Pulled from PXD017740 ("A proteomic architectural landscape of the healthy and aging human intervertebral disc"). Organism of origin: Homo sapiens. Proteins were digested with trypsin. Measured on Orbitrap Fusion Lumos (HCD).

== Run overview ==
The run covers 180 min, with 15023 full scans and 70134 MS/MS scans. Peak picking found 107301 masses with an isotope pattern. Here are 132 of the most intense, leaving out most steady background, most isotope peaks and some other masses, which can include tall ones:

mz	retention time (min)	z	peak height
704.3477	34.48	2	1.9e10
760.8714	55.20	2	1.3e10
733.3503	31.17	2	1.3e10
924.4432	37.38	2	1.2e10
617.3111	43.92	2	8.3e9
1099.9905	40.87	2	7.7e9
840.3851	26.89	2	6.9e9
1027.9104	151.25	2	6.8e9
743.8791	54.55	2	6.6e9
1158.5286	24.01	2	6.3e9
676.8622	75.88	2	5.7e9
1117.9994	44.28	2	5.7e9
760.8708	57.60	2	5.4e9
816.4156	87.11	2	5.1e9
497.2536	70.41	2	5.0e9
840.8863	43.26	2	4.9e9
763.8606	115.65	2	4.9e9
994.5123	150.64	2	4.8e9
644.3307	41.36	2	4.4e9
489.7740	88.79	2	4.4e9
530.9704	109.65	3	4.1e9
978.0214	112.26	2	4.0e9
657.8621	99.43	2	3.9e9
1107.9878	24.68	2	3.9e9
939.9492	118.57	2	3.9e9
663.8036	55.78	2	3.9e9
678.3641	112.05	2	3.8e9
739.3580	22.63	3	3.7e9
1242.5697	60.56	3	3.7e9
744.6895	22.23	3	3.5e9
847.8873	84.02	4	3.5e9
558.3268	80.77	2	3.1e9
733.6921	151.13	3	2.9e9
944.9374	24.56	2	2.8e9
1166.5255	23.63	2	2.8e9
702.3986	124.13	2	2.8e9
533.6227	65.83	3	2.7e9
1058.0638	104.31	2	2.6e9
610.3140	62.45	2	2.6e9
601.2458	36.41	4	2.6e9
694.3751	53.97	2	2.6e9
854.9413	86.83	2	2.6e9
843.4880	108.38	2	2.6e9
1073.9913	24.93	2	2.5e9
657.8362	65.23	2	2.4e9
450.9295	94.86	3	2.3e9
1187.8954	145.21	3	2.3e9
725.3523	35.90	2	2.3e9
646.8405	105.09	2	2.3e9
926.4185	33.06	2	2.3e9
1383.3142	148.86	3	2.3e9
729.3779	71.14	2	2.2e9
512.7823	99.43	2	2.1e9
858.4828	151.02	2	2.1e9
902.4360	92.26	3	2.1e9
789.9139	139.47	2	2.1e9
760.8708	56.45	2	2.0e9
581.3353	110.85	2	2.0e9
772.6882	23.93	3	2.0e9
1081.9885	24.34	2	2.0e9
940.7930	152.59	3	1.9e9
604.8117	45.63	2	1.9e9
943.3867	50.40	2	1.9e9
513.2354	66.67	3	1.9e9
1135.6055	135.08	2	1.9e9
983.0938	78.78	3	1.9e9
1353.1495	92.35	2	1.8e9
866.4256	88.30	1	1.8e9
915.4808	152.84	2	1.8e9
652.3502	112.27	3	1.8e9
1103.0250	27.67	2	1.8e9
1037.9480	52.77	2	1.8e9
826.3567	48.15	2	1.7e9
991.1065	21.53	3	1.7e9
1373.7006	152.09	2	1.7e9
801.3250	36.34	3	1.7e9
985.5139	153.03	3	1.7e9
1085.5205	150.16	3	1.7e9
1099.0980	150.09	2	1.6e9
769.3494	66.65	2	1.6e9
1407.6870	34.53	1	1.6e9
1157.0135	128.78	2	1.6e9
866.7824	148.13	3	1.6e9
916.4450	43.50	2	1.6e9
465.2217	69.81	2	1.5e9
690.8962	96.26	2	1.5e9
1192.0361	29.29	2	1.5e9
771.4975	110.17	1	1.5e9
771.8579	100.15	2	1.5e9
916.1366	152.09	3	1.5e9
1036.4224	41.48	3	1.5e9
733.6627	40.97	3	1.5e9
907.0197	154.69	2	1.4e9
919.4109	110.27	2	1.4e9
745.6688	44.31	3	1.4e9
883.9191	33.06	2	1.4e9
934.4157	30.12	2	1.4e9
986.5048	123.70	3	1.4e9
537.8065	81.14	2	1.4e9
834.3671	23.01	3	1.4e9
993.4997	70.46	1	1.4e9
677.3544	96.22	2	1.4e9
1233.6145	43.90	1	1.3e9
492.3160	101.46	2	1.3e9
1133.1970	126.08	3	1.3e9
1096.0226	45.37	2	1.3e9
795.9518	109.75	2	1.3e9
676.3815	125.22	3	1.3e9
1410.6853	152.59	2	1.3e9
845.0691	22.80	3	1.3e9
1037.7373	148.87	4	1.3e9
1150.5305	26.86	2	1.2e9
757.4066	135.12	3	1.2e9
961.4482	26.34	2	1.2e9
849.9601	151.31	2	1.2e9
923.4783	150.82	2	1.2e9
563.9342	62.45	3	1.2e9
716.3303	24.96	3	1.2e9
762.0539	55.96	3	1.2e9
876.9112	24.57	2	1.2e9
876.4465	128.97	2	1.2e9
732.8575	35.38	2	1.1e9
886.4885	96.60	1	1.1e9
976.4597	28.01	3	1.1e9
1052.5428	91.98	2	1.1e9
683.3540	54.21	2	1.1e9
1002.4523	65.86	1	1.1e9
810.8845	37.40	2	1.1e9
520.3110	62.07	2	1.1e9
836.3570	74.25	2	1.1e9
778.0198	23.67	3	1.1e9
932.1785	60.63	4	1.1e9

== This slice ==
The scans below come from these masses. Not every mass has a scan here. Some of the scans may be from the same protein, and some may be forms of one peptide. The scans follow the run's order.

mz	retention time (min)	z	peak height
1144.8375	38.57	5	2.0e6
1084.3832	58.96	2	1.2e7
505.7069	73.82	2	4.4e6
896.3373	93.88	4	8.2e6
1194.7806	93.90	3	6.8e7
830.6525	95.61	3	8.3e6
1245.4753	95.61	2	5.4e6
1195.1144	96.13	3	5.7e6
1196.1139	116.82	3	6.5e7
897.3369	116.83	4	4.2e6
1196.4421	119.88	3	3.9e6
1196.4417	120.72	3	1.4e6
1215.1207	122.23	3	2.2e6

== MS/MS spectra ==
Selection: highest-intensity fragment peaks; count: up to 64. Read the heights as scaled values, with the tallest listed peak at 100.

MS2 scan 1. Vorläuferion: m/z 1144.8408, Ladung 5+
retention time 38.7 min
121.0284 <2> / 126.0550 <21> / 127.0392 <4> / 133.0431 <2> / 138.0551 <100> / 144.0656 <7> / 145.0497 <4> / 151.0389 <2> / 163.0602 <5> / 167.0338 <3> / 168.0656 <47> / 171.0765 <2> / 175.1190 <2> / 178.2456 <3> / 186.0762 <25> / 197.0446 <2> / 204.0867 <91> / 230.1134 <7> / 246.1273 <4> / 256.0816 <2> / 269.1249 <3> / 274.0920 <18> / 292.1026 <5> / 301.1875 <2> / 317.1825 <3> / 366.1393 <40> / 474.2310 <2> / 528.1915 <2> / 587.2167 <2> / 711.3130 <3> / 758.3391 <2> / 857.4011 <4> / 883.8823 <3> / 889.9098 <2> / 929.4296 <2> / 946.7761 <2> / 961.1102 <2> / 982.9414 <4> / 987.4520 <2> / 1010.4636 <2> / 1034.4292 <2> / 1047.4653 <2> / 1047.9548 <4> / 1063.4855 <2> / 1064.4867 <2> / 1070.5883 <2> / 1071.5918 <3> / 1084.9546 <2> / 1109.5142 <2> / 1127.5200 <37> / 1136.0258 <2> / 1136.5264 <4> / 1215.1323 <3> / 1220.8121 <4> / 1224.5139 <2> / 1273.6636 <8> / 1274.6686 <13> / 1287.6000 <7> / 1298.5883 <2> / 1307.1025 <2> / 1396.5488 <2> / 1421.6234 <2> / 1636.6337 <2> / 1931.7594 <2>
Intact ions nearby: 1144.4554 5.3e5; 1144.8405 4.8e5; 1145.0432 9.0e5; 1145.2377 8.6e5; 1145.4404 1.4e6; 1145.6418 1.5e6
Marked peaks: nothing assigned
Matches: unidentified

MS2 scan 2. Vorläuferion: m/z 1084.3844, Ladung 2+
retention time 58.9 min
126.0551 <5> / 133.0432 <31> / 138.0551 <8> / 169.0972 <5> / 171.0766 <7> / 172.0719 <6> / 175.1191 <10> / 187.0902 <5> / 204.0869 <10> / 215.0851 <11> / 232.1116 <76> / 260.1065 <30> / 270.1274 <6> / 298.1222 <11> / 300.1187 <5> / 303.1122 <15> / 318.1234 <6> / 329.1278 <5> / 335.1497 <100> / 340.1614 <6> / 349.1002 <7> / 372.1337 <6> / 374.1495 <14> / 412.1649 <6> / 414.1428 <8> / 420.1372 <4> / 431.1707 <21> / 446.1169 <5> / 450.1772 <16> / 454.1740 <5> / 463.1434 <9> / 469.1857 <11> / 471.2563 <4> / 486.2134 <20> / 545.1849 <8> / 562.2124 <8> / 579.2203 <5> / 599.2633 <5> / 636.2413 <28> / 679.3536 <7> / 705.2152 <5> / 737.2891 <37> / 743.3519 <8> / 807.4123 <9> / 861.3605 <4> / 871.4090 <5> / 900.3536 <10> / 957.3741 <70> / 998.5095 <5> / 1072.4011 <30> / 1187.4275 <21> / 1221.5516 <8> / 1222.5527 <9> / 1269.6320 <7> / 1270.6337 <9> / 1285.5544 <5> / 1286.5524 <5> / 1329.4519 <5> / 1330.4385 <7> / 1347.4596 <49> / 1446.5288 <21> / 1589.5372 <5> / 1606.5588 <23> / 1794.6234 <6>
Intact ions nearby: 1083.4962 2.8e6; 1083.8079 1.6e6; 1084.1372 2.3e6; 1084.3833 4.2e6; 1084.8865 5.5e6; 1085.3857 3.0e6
Marked peaks:
| m/z | ion |
|---|---|
| 133.0432 | a1 |
| 172.0719 | int. NG |
| 175.1191 | y1 |
| 232.1116 | a2 |
| 260.1065 | b2 |
| 303.1122 | int. NGM |
| 318.1234 | y2-NH3 |
| 335.1497 | y2 |
| 349.1002 | int. GMC(+57.02) |
| 374.1495 | b3 |
| 414.1428 | b4-NH3 |
| 420.1372 | int. C(+57.02)VC(+57.02) |
| 431.1707 | b4 |
| 450.1772 | y3 |
| 463.1434 | int. NGMC(+57.02) |
| 545.1849 | b5-NH3 |
| 562.2124 | b5 |
| 579.2203 | y4 |
| 636.2413 | y5 |
| 705.2152 | b6-NH3 |
| 737.2891 | y6 |
| 900.3536 | y7 |
| 957.3741 | y8 |
| 1072.4011 | y9 |
| 1187.4275 | y10 |
| 1329.4519 | y11-H2O |
| 1330.4385 | y11-NH3 |
| 1347.4596 | y11 |
| 1446.5288 | y12 |
| 1589.5372 | b14 |
| 1606.5588 | y13 |
| 1794.6234 | y15 |
Matches:
#1 C(+57.02)VNGMC(+57.02)VC(+57.02)DDGYTGEDC(+57.02)R (0.99)
Source protein: Tenascin (TNC, P24821)

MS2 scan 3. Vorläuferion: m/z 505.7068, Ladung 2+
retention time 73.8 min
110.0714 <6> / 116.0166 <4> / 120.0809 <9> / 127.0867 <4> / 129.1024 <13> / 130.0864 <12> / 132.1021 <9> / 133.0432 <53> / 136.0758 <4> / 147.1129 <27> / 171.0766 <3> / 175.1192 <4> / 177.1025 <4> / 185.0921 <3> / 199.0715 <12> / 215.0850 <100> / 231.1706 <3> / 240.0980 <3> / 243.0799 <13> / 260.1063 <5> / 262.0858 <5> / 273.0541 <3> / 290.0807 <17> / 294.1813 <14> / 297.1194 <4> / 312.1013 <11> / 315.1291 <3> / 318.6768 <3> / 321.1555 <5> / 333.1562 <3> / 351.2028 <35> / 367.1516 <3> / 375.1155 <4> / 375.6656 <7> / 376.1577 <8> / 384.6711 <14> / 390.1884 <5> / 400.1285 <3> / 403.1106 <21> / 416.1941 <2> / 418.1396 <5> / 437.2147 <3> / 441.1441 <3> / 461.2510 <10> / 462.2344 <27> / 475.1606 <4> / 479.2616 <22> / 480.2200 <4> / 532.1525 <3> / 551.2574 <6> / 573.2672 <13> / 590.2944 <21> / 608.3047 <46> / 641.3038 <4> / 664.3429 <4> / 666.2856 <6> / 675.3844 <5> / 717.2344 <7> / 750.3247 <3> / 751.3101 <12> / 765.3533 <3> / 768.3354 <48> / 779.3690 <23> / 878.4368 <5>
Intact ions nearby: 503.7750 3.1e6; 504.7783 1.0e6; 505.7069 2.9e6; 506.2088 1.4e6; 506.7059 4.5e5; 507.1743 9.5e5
Marked peaks:
| m/z | ion |
|---|---|
| 116.0166 | a1 |
| 120.0809 | imm. F |
| 129.1024 | y1-H2O |
| 130.0864 | y1-NH3 |
| 133.0432 | imm. C(cam) |
| 147.1129 | y1 |
| 215.0850 | a2 |
| 243.0799 | b2 |
| 260.1063 | int. VC(+57.02) |
| 262.0858 | int. C(+57.02)E-CO |
| 290.0807 | int. C(+57.02)E |
| 294.1813 | y2 |
| 297.1194 | int. EQG-H2O |
| 315.1291 | int. EQG |
| 333.1562 | int. QGF |
| 351.2028 | y3 |
| 375.1155 | a3 |
| 375.6656 | y6-H2O(2+) |
| 376.1577 | y6-NH3(2+) |
| 384.6711 | y6(2+) |
| 400.1285 | int. C(+57.02)EQ-H2O |
| 403.1106 | b3 |
| 418.1396 | int. C(+57.02)EQ |
| 461.2510 | y4-H2O |
| 462.2344 | y4-NH3 |
| 475.1606 | int. C(+57.02)EQG |
| 479.2616 | y4 |
| 532.1525 | b4 |
| 590.2944 | y5-H2O |
| 608.3047 | y5 |
| 717.2344 | b6 |
| 750.3247 | y6-H2O |
| 751.3101 | y6-NH3 |
| 768.3354 | y6 |
Matches:
#1 C(+39.99)VC(+57.02)EQGFK (0.75)
Source protein: Tenascin (TNC, P24821), if the peptide is right

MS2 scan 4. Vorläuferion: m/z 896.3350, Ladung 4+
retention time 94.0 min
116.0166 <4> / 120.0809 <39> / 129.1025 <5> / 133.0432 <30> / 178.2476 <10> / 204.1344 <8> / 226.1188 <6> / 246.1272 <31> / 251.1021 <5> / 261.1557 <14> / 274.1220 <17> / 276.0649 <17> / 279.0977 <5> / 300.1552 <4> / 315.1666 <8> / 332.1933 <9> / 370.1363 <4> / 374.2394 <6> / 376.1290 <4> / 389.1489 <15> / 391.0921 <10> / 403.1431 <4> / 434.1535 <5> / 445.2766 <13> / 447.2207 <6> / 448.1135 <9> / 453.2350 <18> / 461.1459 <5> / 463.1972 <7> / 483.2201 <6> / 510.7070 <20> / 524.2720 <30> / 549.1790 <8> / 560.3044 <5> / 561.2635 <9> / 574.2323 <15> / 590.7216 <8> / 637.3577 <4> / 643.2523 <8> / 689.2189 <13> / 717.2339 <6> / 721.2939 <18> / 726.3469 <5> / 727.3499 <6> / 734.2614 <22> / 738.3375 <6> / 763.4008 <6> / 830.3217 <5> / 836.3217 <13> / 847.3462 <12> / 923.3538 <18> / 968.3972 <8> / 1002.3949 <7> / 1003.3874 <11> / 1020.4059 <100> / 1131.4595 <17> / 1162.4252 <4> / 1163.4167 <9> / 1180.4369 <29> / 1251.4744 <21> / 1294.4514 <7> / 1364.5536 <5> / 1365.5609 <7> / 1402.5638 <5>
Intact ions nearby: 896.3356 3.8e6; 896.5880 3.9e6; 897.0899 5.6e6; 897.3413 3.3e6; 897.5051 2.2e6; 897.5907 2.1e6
Marked peaks:
| m/z | ion |
|---|---|
| 120.0809 | imm. F |
| 129.1025 | y1-H2O |
| 133.0432 | a1 |
| 204.1344 | y2 |
| 246.1272 | a2 |
| 274.1220 | b2 |
| 276.0649 | int. C(+57.02)D |
| 315.1666 | y3-NH3 |
| 332.1933 | y3 |
| 376.1290 | int. C(+57.02)SQ |
| 389.1489 | b3 |
| 391.0921 | int. C(+57.02)DD |
| 403.1431 | int. TGED |
| 434.1535 | int. C(+57.02)IC(+57.02) |
| 447.2207 | y4 |
| 448.1135 | int. C(+57.02)DDG |
| 461.1459 | int. DGQC(+57.02) |
| 510.7070 | y9(2+) |
| 549.1790 | int. C(+57.02)IC(+57.02)D |
| 561.2635 | y5 |
| 574.2323 | b5 |
| 590.7216 | y10(2+) |
| 689.2189 | int. PSDC(+57.02)ND |
| 717.2339 | b6-NH3 |
| 721.2939 | y6 |
| 734.2614 | b6 |
| 830.3217 | b7-NH3 |
| 836.3217 | y7 |
| 847.3462 | b7 |
| 923.3538 | y8 |
| 1002.3949 | y9-H2O |
| 1003.3874 | y9-NH3 |
| 1020.4059 | y9 |
| 1162.4252 | y10-H2O |
| 1163.4167 | y10-NH3 |
| 1180.4369 | y10 |
| 1251.4744 | y11 |
| 1294.4514 | b11 |
| 1364.5536 | y12 |
| 1365.5609 | y12+i |
Matches:
#1 C(+57.02)IDGQC(+57.02)IC(+57.02)DDGFTGEDC(+57.02)SQLAC(+57.02)PSDC(+57.02)NDQGK (0.99)
Source protein: Tenascin (TNC, P24821)

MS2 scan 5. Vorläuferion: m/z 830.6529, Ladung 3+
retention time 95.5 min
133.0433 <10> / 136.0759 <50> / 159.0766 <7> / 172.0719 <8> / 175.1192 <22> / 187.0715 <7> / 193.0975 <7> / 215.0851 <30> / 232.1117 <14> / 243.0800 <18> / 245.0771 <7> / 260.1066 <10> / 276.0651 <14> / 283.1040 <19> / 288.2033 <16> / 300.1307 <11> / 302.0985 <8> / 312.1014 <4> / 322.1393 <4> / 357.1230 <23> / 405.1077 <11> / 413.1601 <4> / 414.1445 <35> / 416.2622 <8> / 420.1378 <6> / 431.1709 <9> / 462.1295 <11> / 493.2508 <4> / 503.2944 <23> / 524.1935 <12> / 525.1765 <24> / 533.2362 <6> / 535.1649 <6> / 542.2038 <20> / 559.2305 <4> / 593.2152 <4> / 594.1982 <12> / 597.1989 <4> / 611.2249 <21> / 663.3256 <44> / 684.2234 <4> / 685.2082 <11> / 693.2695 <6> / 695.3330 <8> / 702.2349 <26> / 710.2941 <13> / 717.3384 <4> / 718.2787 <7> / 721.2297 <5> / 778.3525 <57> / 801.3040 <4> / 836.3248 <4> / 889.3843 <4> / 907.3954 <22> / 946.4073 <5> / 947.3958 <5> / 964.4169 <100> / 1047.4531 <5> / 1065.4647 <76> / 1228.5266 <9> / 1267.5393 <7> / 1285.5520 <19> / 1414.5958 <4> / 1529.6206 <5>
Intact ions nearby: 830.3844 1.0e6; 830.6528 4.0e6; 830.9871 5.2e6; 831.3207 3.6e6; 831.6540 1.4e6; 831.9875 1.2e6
Marked peaks:
| m/z | ion |
|---|---|
| 133.0433 | imm. C(cam) |
| 136.0759 | imm. Y |
| 159.0766 | int. TG |
| 172.0719 | int. NG |
| 175.1192 | y1 |
| 187.0715 | int. EG |
| 215.0851 | a2 |
| 232.1117 | int. C(+57.02)V-CO |
| 243.0800 | b2 |
| 245.0771 | int. DE |
| 260.1066 | int. C(+57.02)V |
| 276.0651 | int. C(+57.02)D |
| 288.2033 | y2 |
| 300.1307 | int. NGQ |
| 302.0985 | int. DEG |
| 322.1393 | int. GYT |
| 357.1230 | b3 |
| 405.1077 | int. C(+57.02)DE |
| 414.1445 | b4 |
| 416.2622 | y3 |
| 420.1378 | int. C(+57.02)VC(+57.02) |
| 462.1295 | int. C(+57.02)DEG |
| 503.2944 | y4 |
| 524.1935 | b5-H2O |
| 525.1765 | b5-NH3 |
| 533.2362 | y9(2+) |
| 535.1649 | int. C(+57.02)VC(+57.02)D |
| 542.2038 | b5 |
| 663.3256 | y5 |
| 684.2234 | b6-H2O |
| 685.2082 | b6-NH3 |
| 702.2349 | b6 |
| 778.3525 | y6 |
| 801.3040 | b7 |
| 836.3248 | y14-H2O(2+) |
| 889.3843 | y7-H2O |
| 907.3954 | y7 |
| 946.4073 | y8-H2O |
| 947.3958 | y8-NH3 |
| 964.4169 | y8 |
| 1047.4531 | y9-H2O |
| 1065.4647 | y9 |
| 1228.5266 | y10 |
| 1267.5393 | y11-H2O |
| 1285.5520 | y11 |
| 1414.5958 | y12 |
| 1529.6206 | y13 |
Matches:
#1 C(+39.99)VNGQC(+57.02)VC(+57.02)DEGYTGEDC(+57.02)SQLR (0.75)
Source protein: Tenascin (TNC, P24821), if the peptide is right

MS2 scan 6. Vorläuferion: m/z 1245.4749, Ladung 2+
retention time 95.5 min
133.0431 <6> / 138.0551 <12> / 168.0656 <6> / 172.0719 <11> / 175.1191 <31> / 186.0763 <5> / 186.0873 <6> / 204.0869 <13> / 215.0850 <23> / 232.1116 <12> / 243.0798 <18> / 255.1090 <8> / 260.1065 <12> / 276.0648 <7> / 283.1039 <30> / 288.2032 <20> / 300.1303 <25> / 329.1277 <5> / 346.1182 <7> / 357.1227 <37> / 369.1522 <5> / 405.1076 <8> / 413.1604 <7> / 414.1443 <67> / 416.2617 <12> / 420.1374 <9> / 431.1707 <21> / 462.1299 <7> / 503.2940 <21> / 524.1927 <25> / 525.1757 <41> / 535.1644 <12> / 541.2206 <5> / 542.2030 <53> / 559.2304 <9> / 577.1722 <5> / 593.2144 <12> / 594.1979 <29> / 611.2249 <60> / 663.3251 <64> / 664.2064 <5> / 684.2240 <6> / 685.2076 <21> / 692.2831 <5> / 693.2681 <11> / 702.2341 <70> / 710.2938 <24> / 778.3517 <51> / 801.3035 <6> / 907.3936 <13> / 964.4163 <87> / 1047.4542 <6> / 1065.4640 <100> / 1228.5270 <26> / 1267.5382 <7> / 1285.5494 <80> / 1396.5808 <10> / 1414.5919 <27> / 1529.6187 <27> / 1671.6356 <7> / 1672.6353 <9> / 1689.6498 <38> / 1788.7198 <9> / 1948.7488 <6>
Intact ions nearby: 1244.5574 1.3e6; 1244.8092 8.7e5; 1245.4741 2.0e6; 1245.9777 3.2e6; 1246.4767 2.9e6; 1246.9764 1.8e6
Marked peaks:
| m/z | ion |
|---|---|
| 133.0431 | imm. C(cam) |
| 172.0719 | int. NG |
| 175.1191 | y1 |
| 186.0873 | int. GQ |
| 215.0850 | a2 |
| 232.1116 | int. C(+57.02)V-CO |
| 243.0798 | b2 |
| 260.1065 | int. C(+57.02)V |
| 276.0648 | int. C(+57.02)D |
| 288.2032 | y2 |
| 300.1303 | int. NGQ |
| 329.1277 | a3 |
| 346.1182 | int. GQC(+57.02) |
| 357.1227 | b3 |
| 405.1076 | int. C(+57.02)DE |
| 414.1443 | b4 |
| 416.2617 | y3 |
| 420.1374 | int. C(+57.02)VC(+57.02) |
| 462.1299 | int. C(+57.02)DEG |
| 503.2940 | y4 |
| 524.1927 | b5-H2O |
| 525.1757 | b5-NH3 |
| 535.1644 | int. C(+57.02)VC(+57.02)D |
| 542.2030 | b5 |
| 663.3251 | y5 |
| 684.2240 | b6-H2O |
| 685.2076 | b6-NH3 |
| 702.2341 | b6 |
| 778.3517 | y6 |
| 801.3035 | b7 |
| 907.3936 | y7 |
| 964.4163 | y8 |
| 1047.4542 | y9-H2O |
| 1065.4640 | y9 |
| 1228.5270 | y10 |
| 1267.5382 | y11-H2O |
| 1285.5494 | y11 |
| 1396.5808 | y12-H2O |
| 1414.5919 | y12 |
| 1529.6187 | y13 |
| 1671.6356 | y14-H2O |
| 1672.6353 | y14-NH3 |
| 1689.6498 | y14 |
| 1788.7198 | y15 |
| 1948.7488 | y16 |
Matches:
#1 C(+39.99)VNGQC(+57.02)VC(+57.02)DEGYTGEDC(+57.02)SQLR (0.75)
Source protein: Tenascin (TNC, P24821), if the peptide is right

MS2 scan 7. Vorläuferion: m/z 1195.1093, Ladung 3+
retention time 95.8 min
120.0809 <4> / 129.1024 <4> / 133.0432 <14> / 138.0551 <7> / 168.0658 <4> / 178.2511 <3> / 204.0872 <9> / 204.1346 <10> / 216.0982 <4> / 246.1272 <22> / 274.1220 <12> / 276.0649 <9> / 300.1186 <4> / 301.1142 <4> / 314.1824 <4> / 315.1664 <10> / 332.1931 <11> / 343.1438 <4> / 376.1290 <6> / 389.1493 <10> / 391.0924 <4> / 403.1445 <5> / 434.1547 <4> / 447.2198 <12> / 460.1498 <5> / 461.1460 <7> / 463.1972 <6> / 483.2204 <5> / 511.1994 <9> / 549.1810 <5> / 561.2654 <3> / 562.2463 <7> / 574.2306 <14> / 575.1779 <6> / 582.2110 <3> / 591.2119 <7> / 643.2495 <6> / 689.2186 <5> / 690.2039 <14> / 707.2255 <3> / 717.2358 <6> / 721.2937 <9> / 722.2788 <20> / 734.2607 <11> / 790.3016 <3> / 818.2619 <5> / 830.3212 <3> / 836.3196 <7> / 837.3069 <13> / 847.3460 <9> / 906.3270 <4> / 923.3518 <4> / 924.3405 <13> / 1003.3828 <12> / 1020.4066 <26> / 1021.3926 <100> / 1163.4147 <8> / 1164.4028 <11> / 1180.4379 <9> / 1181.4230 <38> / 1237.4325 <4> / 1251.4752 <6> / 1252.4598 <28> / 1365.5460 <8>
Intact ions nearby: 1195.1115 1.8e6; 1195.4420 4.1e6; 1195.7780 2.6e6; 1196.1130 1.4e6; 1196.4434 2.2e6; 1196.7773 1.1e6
Against scan 4, this peptide measures about 1.00 Da heavier. Shared peaks include that scan's b2, b3, b5, b6, b7, y2, y3 and y4. Shifted by that mass: scan 4's y5 to 562.2463, y6 to 722.2788, y7 to 837.3069, y8 to 924.3405, y9 to 1021.3926.
Marked peaks:
| m/z | ion |
|---|---|
| 120.0809 | imm. F |
| 129.1024 | y1-H2O |
| 133.0432 | a1 |
| 204.1346 | y2 |
| 216.0982 | int. SQ |
| 246.1272 | a2 |
| 274.1220 | b2 |
| 276.0649 | int. C(+57.02)D |
| 300.1186 | int. PSD |
| 301.1142 | int. DGQ |
| 314.1824 | y3-H2O |
| 315.1664 | y3-NH3 |
| 332.1931 | y3 |
| 376.1290 | int. C(+57.02)SQ |
| 389.1493 | b3 |
| 391.0924 | int. C(+57.02)DD |
| 403.1445 | int. TGED |
| 434.1547 | int. C(+57.02)IC(+57.02) |
| 447.2198 | y4 |
| 460.1498 | int. C(+57.02)PSD |
| 461.1460 | int. DGQC(+57.02) |
| 511.1994 | y9(2+) |
| 549.1810 | int. C(+57.02)IC(+57.02)D |
| 562.2463 | y5 |
| 574.2306 | b5 |
| 575.1779 | int. PSDC(+57.02)N(+0.98) |
| 582.2110 | y10-H2O(2+) |
| 591.2119 | y10(2+) |
| 690.2039 | int. PSDC(+57.02)N(+0.98)D |
| 717.2358 | b6-NH3 |
| 722.2788 | y6 |
| 734.2607 | b6 |
| 830.3212 | b7-NH3 |
| 837.3069 | y7 |
| 847.3460 | b7 |
| 906.3270 | y8-H2O |
| 924.3405 | y8 |
| 1003.3828 | y9-H2O |
| 1021.3926 | y9 |
| 1163.4147 | y10-H2O |
| 1164.4028 | y10-NH3 |
| 1181.4230 | y10 |
| 1237.4325 | b10 |
| 1252.4598 | y11 |
| 1365.5460 | y12 |
Matches:
#1 C(+57.02)IDGQC(+57.02)IC(+57.02)DDGFTGEDC(+57.02)SQLAC(+57.02)PSDC(+57.02)N(+0.98)DQGK (0.98)
Source protein: Tenascin (TNC, P24821)

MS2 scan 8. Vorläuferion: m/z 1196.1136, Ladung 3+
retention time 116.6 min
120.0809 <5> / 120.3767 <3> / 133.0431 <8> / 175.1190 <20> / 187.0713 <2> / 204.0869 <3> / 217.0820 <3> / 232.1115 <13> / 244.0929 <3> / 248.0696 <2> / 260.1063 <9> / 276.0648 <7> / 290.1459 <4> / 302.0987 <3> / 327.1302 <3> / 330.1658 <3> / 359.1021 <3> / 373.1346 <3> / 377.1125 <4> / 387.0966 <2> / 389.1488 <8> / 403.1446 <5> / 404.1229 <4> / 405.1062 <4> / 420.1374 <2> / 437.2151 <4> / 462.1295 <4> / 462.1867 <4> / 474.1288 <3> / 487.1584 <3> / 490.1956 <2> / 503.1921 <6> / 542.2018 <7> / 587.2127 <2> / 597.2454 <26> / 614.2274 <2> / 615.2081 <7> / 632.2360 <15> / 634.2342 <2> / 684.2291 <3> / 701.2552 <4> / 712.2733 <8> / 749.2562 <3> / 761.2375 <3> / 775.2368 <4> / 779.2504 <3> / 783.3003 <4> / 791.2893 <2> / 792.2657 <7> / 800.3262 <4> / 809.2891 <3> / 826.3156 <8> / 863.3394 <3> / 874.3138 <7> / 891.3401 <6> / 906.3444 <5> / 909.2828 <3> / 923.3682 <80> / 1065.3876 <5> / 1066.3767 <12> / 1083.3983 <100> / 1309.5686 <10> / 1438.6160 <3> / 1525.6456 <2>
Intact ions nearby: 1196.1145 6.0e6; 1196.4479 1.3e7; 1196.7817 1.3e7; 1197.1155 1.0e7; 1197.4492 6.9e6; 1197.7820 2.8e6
Marked peaks:
| m/z | ion |
|---|---|
| 120.0809 | imm. F |
| 133.0431 | a1 |
| 175.1190 | y1 |
| 187.0713 | int. EG |
| 217.0820 | int. SE |
| 232.1115 | a2 |
| 244.0929 | int. EN |
| 248.0696 | int. C(+57.02)S |
| 260.1063 | b2 |
| 276.0648 | int. C(+57.02)D |
| 290.1459 | y2 |
| 302.0987 | int. DEG |
| 327.1302 | int. PND |
| 330.1658 | int. SEL |
| 359.1021 | int. C(+57.02)SE-H2O |
| 373.1346 | int. ENE |
| 377.1125 | int. C(+57.02)SE |
| 387.0966 | int. C(+57.02)DE-H2O |
| 389.1488 | b3 |
| 403.1446 | int. TGED |
| 404.1229 | int. NEC(+57.02) |
| 405.1062 | int. C(+57.02)DE |
| 420.1374 | int. C(+57.02)VC(+57.02) |
| 437.2151 | y3 |
| 462.1295 | int. C(+57.02)DEG |
| 462.1867 | y7(2+) |
| 487.1584 | int. C(+57.02)PND |
| 490.1956 | int. C(+57.02)SEL |
| 503.1921 | b4 |
| 542.2018 | y8(2+) |
| 597.2454 | y4 |
| 614.2274 | b5-H2O |
| 615.2081 | b5-NH3 |
| 632.2360 | b5 |
| 634.2342 | int. PNDC(+57.02)F |
| 712.2733 | y5 |
| 749.2562 | int. PNDC(+57.02)FD |
| 775.2368 | b6-NH3 |
| 792.2657 | b6 |
| 809.2891 | y6-NH3 |
| 826.3156 | y6 |
| 863.3394 | a7 |
| 874.3138 | b7-NH3 |
| 891.3401 | b7 |
| 906.3444 | y7-NH3 |
| 923.3682 | y7 |
| 1065.3876 | y8-H2O |
| 1066.3767 | y8-NH3 |
| 1083.3983 | y8 |
| 1309.5686 | y10 |
| 1438.6160 | y11 |
| 1525.6456 | y12 |
Matches:
#1 C(+57.02)VENEC(+57.02)VC(+57.02)DEGFTGEDC(+57.02)SELIC(+57.02)PNDC(+57.02)FDR (0.99)
Source protein: Tenascin (TNC, P24821)

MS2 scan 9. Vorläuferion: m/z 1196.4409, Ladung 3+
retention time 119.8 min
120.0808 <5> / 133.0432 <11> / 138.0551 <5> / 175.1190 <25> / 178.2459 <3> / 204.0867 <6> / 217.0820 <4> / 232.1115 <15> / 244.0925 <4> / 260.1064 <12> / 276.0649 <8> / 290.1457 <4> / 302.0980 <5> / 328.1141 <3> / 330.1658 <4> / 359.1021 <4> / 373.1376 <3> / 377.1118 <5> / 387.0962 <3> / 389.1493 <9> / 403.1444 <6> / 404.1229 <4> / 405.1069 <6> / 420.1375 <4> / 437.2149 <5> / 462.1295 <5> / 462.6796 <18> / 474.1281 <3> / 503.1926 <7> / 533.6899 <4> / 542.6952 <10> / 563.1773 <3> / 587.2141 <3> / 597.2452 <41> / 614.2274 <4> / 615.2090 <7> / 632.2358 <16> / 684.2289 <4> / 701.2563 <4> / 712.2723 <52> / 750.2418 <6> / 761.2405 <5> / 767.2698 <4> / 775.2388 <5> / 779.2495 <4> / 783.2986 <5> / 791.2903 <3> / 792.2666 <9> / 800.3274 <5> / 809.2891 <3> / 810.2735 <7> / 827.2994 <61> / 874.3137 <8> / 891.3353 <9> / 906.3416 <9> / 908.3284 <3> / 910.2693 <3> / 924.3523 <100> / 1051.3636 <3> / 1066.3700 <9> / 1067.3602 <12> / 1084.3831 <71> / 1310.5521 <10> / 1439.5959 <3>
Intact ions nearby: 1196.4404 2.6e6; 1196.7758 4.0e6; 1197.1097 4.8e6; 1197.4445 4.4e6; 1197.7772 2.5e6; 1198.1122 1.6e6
Compared with scan 8, the neutral mass is about 0.98 Da heavier. Shared peaks include scan 8's b5, b6, b7, y1, y2, y3, y4 and y5. Moved by the same mass, divided by the ion's charge: scan 8's y6 to 827.2994, y7 to 924.3523, y7(2+) to 462.6796, y8 to 1084.3831, y8(2+) to 542.6952.
Marked peaks:
| m/z | ion |
|---|---|
| 120.0808 | imm. F |
| 133.0432 | a1 |
| 175.1190 | y1 |
| 217.0820 | int. SE |
| 232.1115 | a2 |
| 244.0925 | int. EN |
| 260.1064 | b2 |
| 276.0649 | int. C(+57.02)D |
| 290.1457 | y2 |
| 302.0980 | int. DEG |
| 328.1141 | int. PN(+0.98)D |
| 330.1658 | int. SEL |
| 359.1021 | int. C(+57.02)SE-H2O |
| 373.1376 | int. ENE |
| 377.1118 | int. C(+57.02)SE |
| 387.0962 | int. C(+57.02)DE-H2O |
| 389.1493 | b3 |
| 403.1444 | int. TGED |
| 404.1229 | int. NEC(+57.02) |
| 405.1069 | int. C(+57.02)DE |
| 420.1375 | int. C(+57.02)VC(+57.02) |
| 437.2149 | y3 |
| 462.1295 | int. C(+57.02)DEG |
| 462.6796 | y7(2+) |
| 503.1926 | b4 |
| 533.6899 | y8-H2O(2+) |
| 542.6952 | y8(2+) |
| 597.2452 | y4 |
| 614.2274 | b5-H2O |
| 615.2090 | b5-NH3 |
| 632.2358 | b5 |
| 712.2723 | y5 |
| 750.2418 | int. PN(+0.98)DC(+57.02)FD |
| 775.2388 | b6-NH3 |
| 792.2666 | b6 |
| 809.2891 | y6-H2O |
| 810.2735 | y6-NH3 |
| 827.2994 | y6 |
| 874.3137 | b7-NH3 |
| 891.3353 | b7 |
| 906.3416 | y7-H2O |
| 924.3523 | y7 |
| 1051.3636 | b8 |
| 1066.3700 | y8-H2O |
| 1067.3602 | y8-NH3 |
| 1084.3831 | y8 |
| 1310.5521 | y10 |
| 1439.5959 | y11 |
Matches:
#1 C(+57.02)VENEC(+57.02)VC(+57.02)DEGFTGEDC(+57.02)SELIC(+57.02)PN(+0.98)DC(+57.02)FDR (0.98)
Source protein: Tenascin (TNC, P24821)

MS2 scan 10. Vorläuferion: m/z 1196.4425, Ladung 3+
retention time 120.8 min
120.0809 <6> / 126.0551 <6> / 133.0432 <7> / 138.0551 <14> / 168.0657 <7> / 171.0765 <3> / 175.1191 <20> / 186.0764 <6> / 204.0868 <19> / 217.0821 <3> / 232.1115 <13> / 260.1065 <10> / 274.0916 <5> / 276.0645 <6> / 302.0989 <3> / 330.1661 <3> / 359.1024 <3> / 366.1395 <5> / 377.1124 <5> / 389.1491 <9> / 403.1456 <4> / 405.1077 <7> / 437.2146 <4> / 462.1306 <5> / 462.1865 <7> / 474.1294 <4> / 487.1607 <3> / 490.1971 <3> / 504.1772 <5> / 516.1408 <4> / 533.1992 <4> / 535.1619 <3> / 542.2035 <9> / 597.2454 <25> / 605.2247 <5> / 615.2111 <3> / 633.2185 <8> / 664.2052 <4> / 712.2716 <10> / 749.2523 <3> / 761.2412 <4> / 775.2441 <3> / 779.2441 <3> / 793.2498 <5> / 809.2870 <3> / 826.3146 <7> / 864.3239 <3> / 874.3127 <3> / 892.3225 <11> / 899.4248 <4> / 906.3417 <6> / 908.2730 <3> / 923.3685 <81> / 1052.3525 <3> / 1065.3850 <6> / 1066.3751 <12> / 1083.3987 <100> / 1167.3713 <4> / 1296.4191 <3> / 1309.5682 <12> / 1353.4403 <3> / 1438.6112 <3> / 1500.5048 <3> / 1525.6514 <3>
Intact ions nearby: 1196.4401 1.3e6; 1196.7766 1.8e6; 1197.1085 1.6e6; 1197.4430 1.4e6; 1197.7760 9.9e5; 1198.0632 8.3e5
The same precursor as scan 9. A modification may sit on another residue here, which would move the fragments between the two sites. Recurring here: that scan's b2, b3, y1, y3, y4 and y5.
Marked peaks:
| m/z | ion |
|---|---|
| 120.0809 | imm. F |
| 133.0432 | a1 |
| 175.1191 | y1 |
| 217.0821 | int. SE |
| 232.1115 | a2 |
| 260.1065 | b2 |
| 276.0645 | int. C(+57.02)D |
| 302.0989 | int. DEG |
| 330.1661 | int. SEL |
| 359.1024 | int. C(+57.02)SE-H2O |
| 377.1124 | int. C(+57.02)SE |
| 389.1491 | b3 |
| 403.1456 | int. TGED |
| 405.1077 | int. N(+0.98)EC(+57.02) |
| 437.2146 | y3 |
| 462.1306 | int. C(+57.02)DEG |
| 462.1865 | y7(2+) |
| 487.1607 | int. C(+57.02)PND |
| 490.1971 | int. C(+57.02)SEL |
| 504.1772 | b4 |
| 533.1992 | y8-H2O(2+) |
| 535.1619 | int. C(+57.02)VC(+57.02)D |
| 542.2035 | y8(2+) |
| 597.2454 | y4 |
| 605.2247 | a5 |
| 615.2111 | b5-H2O |
| 633.2185 | b5 |
| 712.2716 | y5 |
| 749.2523 | int. PNDC(+57.02)FD |
| 775.2441 | b6-H2O |
| 793.2498 | b6 |
| 809.2870 | y6-NH3 |
| 826.3146 | y6 |
| 864.3239 | a7 |
| 874.3127 | b7-H2O |
| 892.3225 | b7 |
| 906.3417 | y7-NH3 |
| 923.3685 | y7 |
| 1052.3525 | b8 |
| 1065.3850 | y8-H2O |
| 1066.3751 | y8-NH3 |
| 1083.3987 | y8 |
| 1167.3713 | b9 |
| 1296.4191 | b10 |
| 1309.5682 | y10 |
| 1353.4403 | b11 |
| 1438.6112 | y11 |
| 1500.5048 | b12 |
| 1525.6514 | y12 |
Matches:
#1 C(+57.02)VEN(+0.98)EC(+57.02)VC(+57.02)DEGFTGEDC(+57.02)SELIC(+57.02)PNDC(+57.02)FDR (0.99)
Source protein: Tenascin (TNC, P24821)

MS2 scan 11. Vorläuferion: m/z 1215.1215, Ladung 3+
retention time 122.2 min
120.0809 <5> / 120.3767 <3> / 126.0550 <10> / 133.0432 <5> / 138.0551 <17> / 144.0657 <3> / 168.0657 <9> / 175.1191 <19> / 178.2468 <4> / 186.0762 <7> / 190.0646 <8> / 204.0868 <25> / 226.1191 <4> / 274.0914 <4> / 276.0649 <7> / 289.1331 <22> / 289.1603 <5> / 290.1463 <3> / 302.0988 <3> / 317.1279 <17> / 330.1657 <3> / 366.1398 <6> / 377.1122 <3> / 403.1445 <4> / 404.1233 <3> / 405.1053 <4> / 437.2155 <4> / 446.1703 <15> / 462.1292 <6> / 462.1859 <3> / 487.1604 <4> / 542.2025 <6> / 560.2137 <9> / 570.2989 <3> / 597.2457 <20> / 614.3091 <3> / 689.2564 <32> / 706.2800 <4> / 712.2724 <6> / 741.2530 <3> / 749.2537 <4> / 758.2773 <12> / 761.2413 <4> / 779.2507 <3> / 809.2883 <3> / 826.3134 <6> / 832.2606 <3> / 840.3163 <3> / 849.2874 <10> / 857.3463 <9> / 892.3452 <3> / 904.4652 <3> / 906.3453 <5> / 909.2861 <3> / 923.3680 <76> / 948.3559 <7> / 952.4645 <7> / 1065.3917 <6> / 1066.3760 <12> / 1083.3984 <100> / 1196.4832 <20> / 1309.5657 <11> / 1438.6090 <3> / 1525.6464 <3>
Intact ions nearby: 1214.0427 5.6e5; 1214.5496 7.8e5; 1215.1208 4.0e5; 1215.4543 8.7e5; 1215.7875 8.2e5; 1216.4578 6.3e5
Against scan 8, the neutral mass is about 57.02 Da heavier. The peaks in common include that scan's y6, y7, y7(2+), y8, y8(2+), y10, y11 and y12. Shifted by that mass: scan 8's b2 to 317.1279, b3 to 446.1703, b4 to 560.2137, b5 to 689.2564, b6 to 849.2874.
Marked peaks:
| m/z | ion |
|---|---|
| 120.0809 | imm. F |
| 133.0432 | imm. C(cam) |
| 175.1191 | y1 |
| 190.0646 | a1 |
| 276.0649 | int. C(+57.02)D |
| 289.1331 | a2 |
| 290.1463 | y2 |
| 302.0988 | int. DEG |
| 317.1279 | b2 |
| 330.1657 | int. SEL |
| 377.1122 | int. C(+57.02)SE |
| 403.1445 | int. TGED |
| 404.1233 | int. NEC(+57.02) |
| 405.1053 | int. C(+57.02)DE |
| 437.2155 | y3 |
| 446.1703 | b3 |
| 462.1292 | int. C(+57.02)DEG |
| 462.1859 | y7(2+) |
| 487.1604 | int. C(+57.02)PND |
| 542.2025 | y8(2+) |
| 560.2137 | b4 |
| 597.2457 | y4 |
| 689.2564 | b5 |
| 712.2724 | y5 |
| 749.2537 | int. PNDC(+57.02)FD |
| 809.2883 | y6-NH3 |
| 826.3134 | y6 |
| 832.2606 | b6-NH3 |
| 849.2874 | b6 |
| 892.3452 | y14-NH3(2+) |
| 906.3453 | y7-NH3 |
| 923.3680 | y7 |
| 948.3559 | b7 |
| 1065.3917 | y8-H2O |
| 1066.3760 | y8-NH3 |
| 1083.3984 | y8 |
| 1196.4832 | y9 |
| 1309.5657 | y10 |
| 1438.6090 | y11 |
| 1525.6464 | y12 |
Matches:
#1 (+57.02)-C(+57.02)VENEC(+57.02)VC(+57.02)DEGFTGEDC(+57.02)SELIC(+57.02)PNDC(+57.02)FDR (0.75)
Source protein: Tenascin (TNC, P24821), if the peptide is right

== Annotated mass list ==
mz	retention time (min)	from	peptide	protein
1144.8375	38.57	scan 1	not assigned	-
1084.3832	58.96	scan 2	C(+57.02)VNGMC(+57.02)VC(+57.02)DDGYTGEDC(+57.02)R	TNC
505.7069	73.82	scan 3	C(+39.99)VC(+57.02)EQGFK (uncertain)	TNC, if the peptide is right
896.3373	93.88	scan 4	C(+57.02)IDGQC(+57.02)IC(+57.02)DDGFTGEDC(+57.02)SQLAC(+57.02)PSDC(+57.02)NDQGK	TNC
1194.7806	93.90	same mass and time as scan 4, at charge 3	C(+57.02)IDGQC(+57.02)IC(+57.02)DDGFTGEDC(+57.02)SQLAC(+57.02)PSDC(+57.02)NDQGK	TNC
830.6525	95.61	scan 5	C(+39.99)VNGQC(+57.02)VC(+57.02)DEGYTGEDC(+57.02)SQLR (uncertain)	TNC, if the peptide is right
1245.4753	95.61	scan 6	C(+39.99)VNGQC(+57.02)VC(+57.02)DEGYTGEDC(+57.02)SQLR (uncertain)	TNC, if the peptide is right
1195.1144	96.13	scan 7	C(+57.02)IDGQC(+57.02)IC(+57.02)DDGFTGEDC(+57.02)SQLAC(+57.02)PSDC(+57.02)N(+0.98)DQGK	TNC
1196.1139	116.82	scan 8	C(+57.02)VENEC(+57.02)VC(+57.02)DEGFTGEDC(+57.02)SELIC(+57.02)PNDC(+57.02)FDR	TNC
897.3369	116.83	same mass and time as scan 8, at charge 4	C(+57.02)VENEC(+57.02)VC(+57.02)DEGFTGEDC(+57.02)SELIC(+57.02)PNDC(+57.02)FDR	TNC
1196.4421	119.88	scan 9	C(+57.02)VENEC(+57.02)VC(+57.02)DEGFTGEDC(+57.02)SELIC(+57.02)PN(+0.98)DC(+57.02)FDR	TNC
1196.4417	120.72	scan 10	C(+57.02)VEN(+0.98)EC(+57.02)VC(+57.02)DEGFTGEDC(+57.02)SELIC(+57.02)PNDC(+57.02)FDR	TNC
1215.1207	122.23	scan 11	(+57.02)-C(+57.02)VENEC(+57.02)VC(+57.02)DEGFTGEDC(+57.02)SELIC(+57.02)PNDC(+57.02)FDR (uncertain)	TNC, if the peptide is right

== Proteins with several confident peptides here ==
- Scans 2, 4, 7, 8, 9 and 10: 3 peptides of Tenascin (TNC, P24821). These scans cover residues 200-230, 294-322 and 480-497 of its 2201 residues. Scans 3, 5, 6 and 11 may belong here too.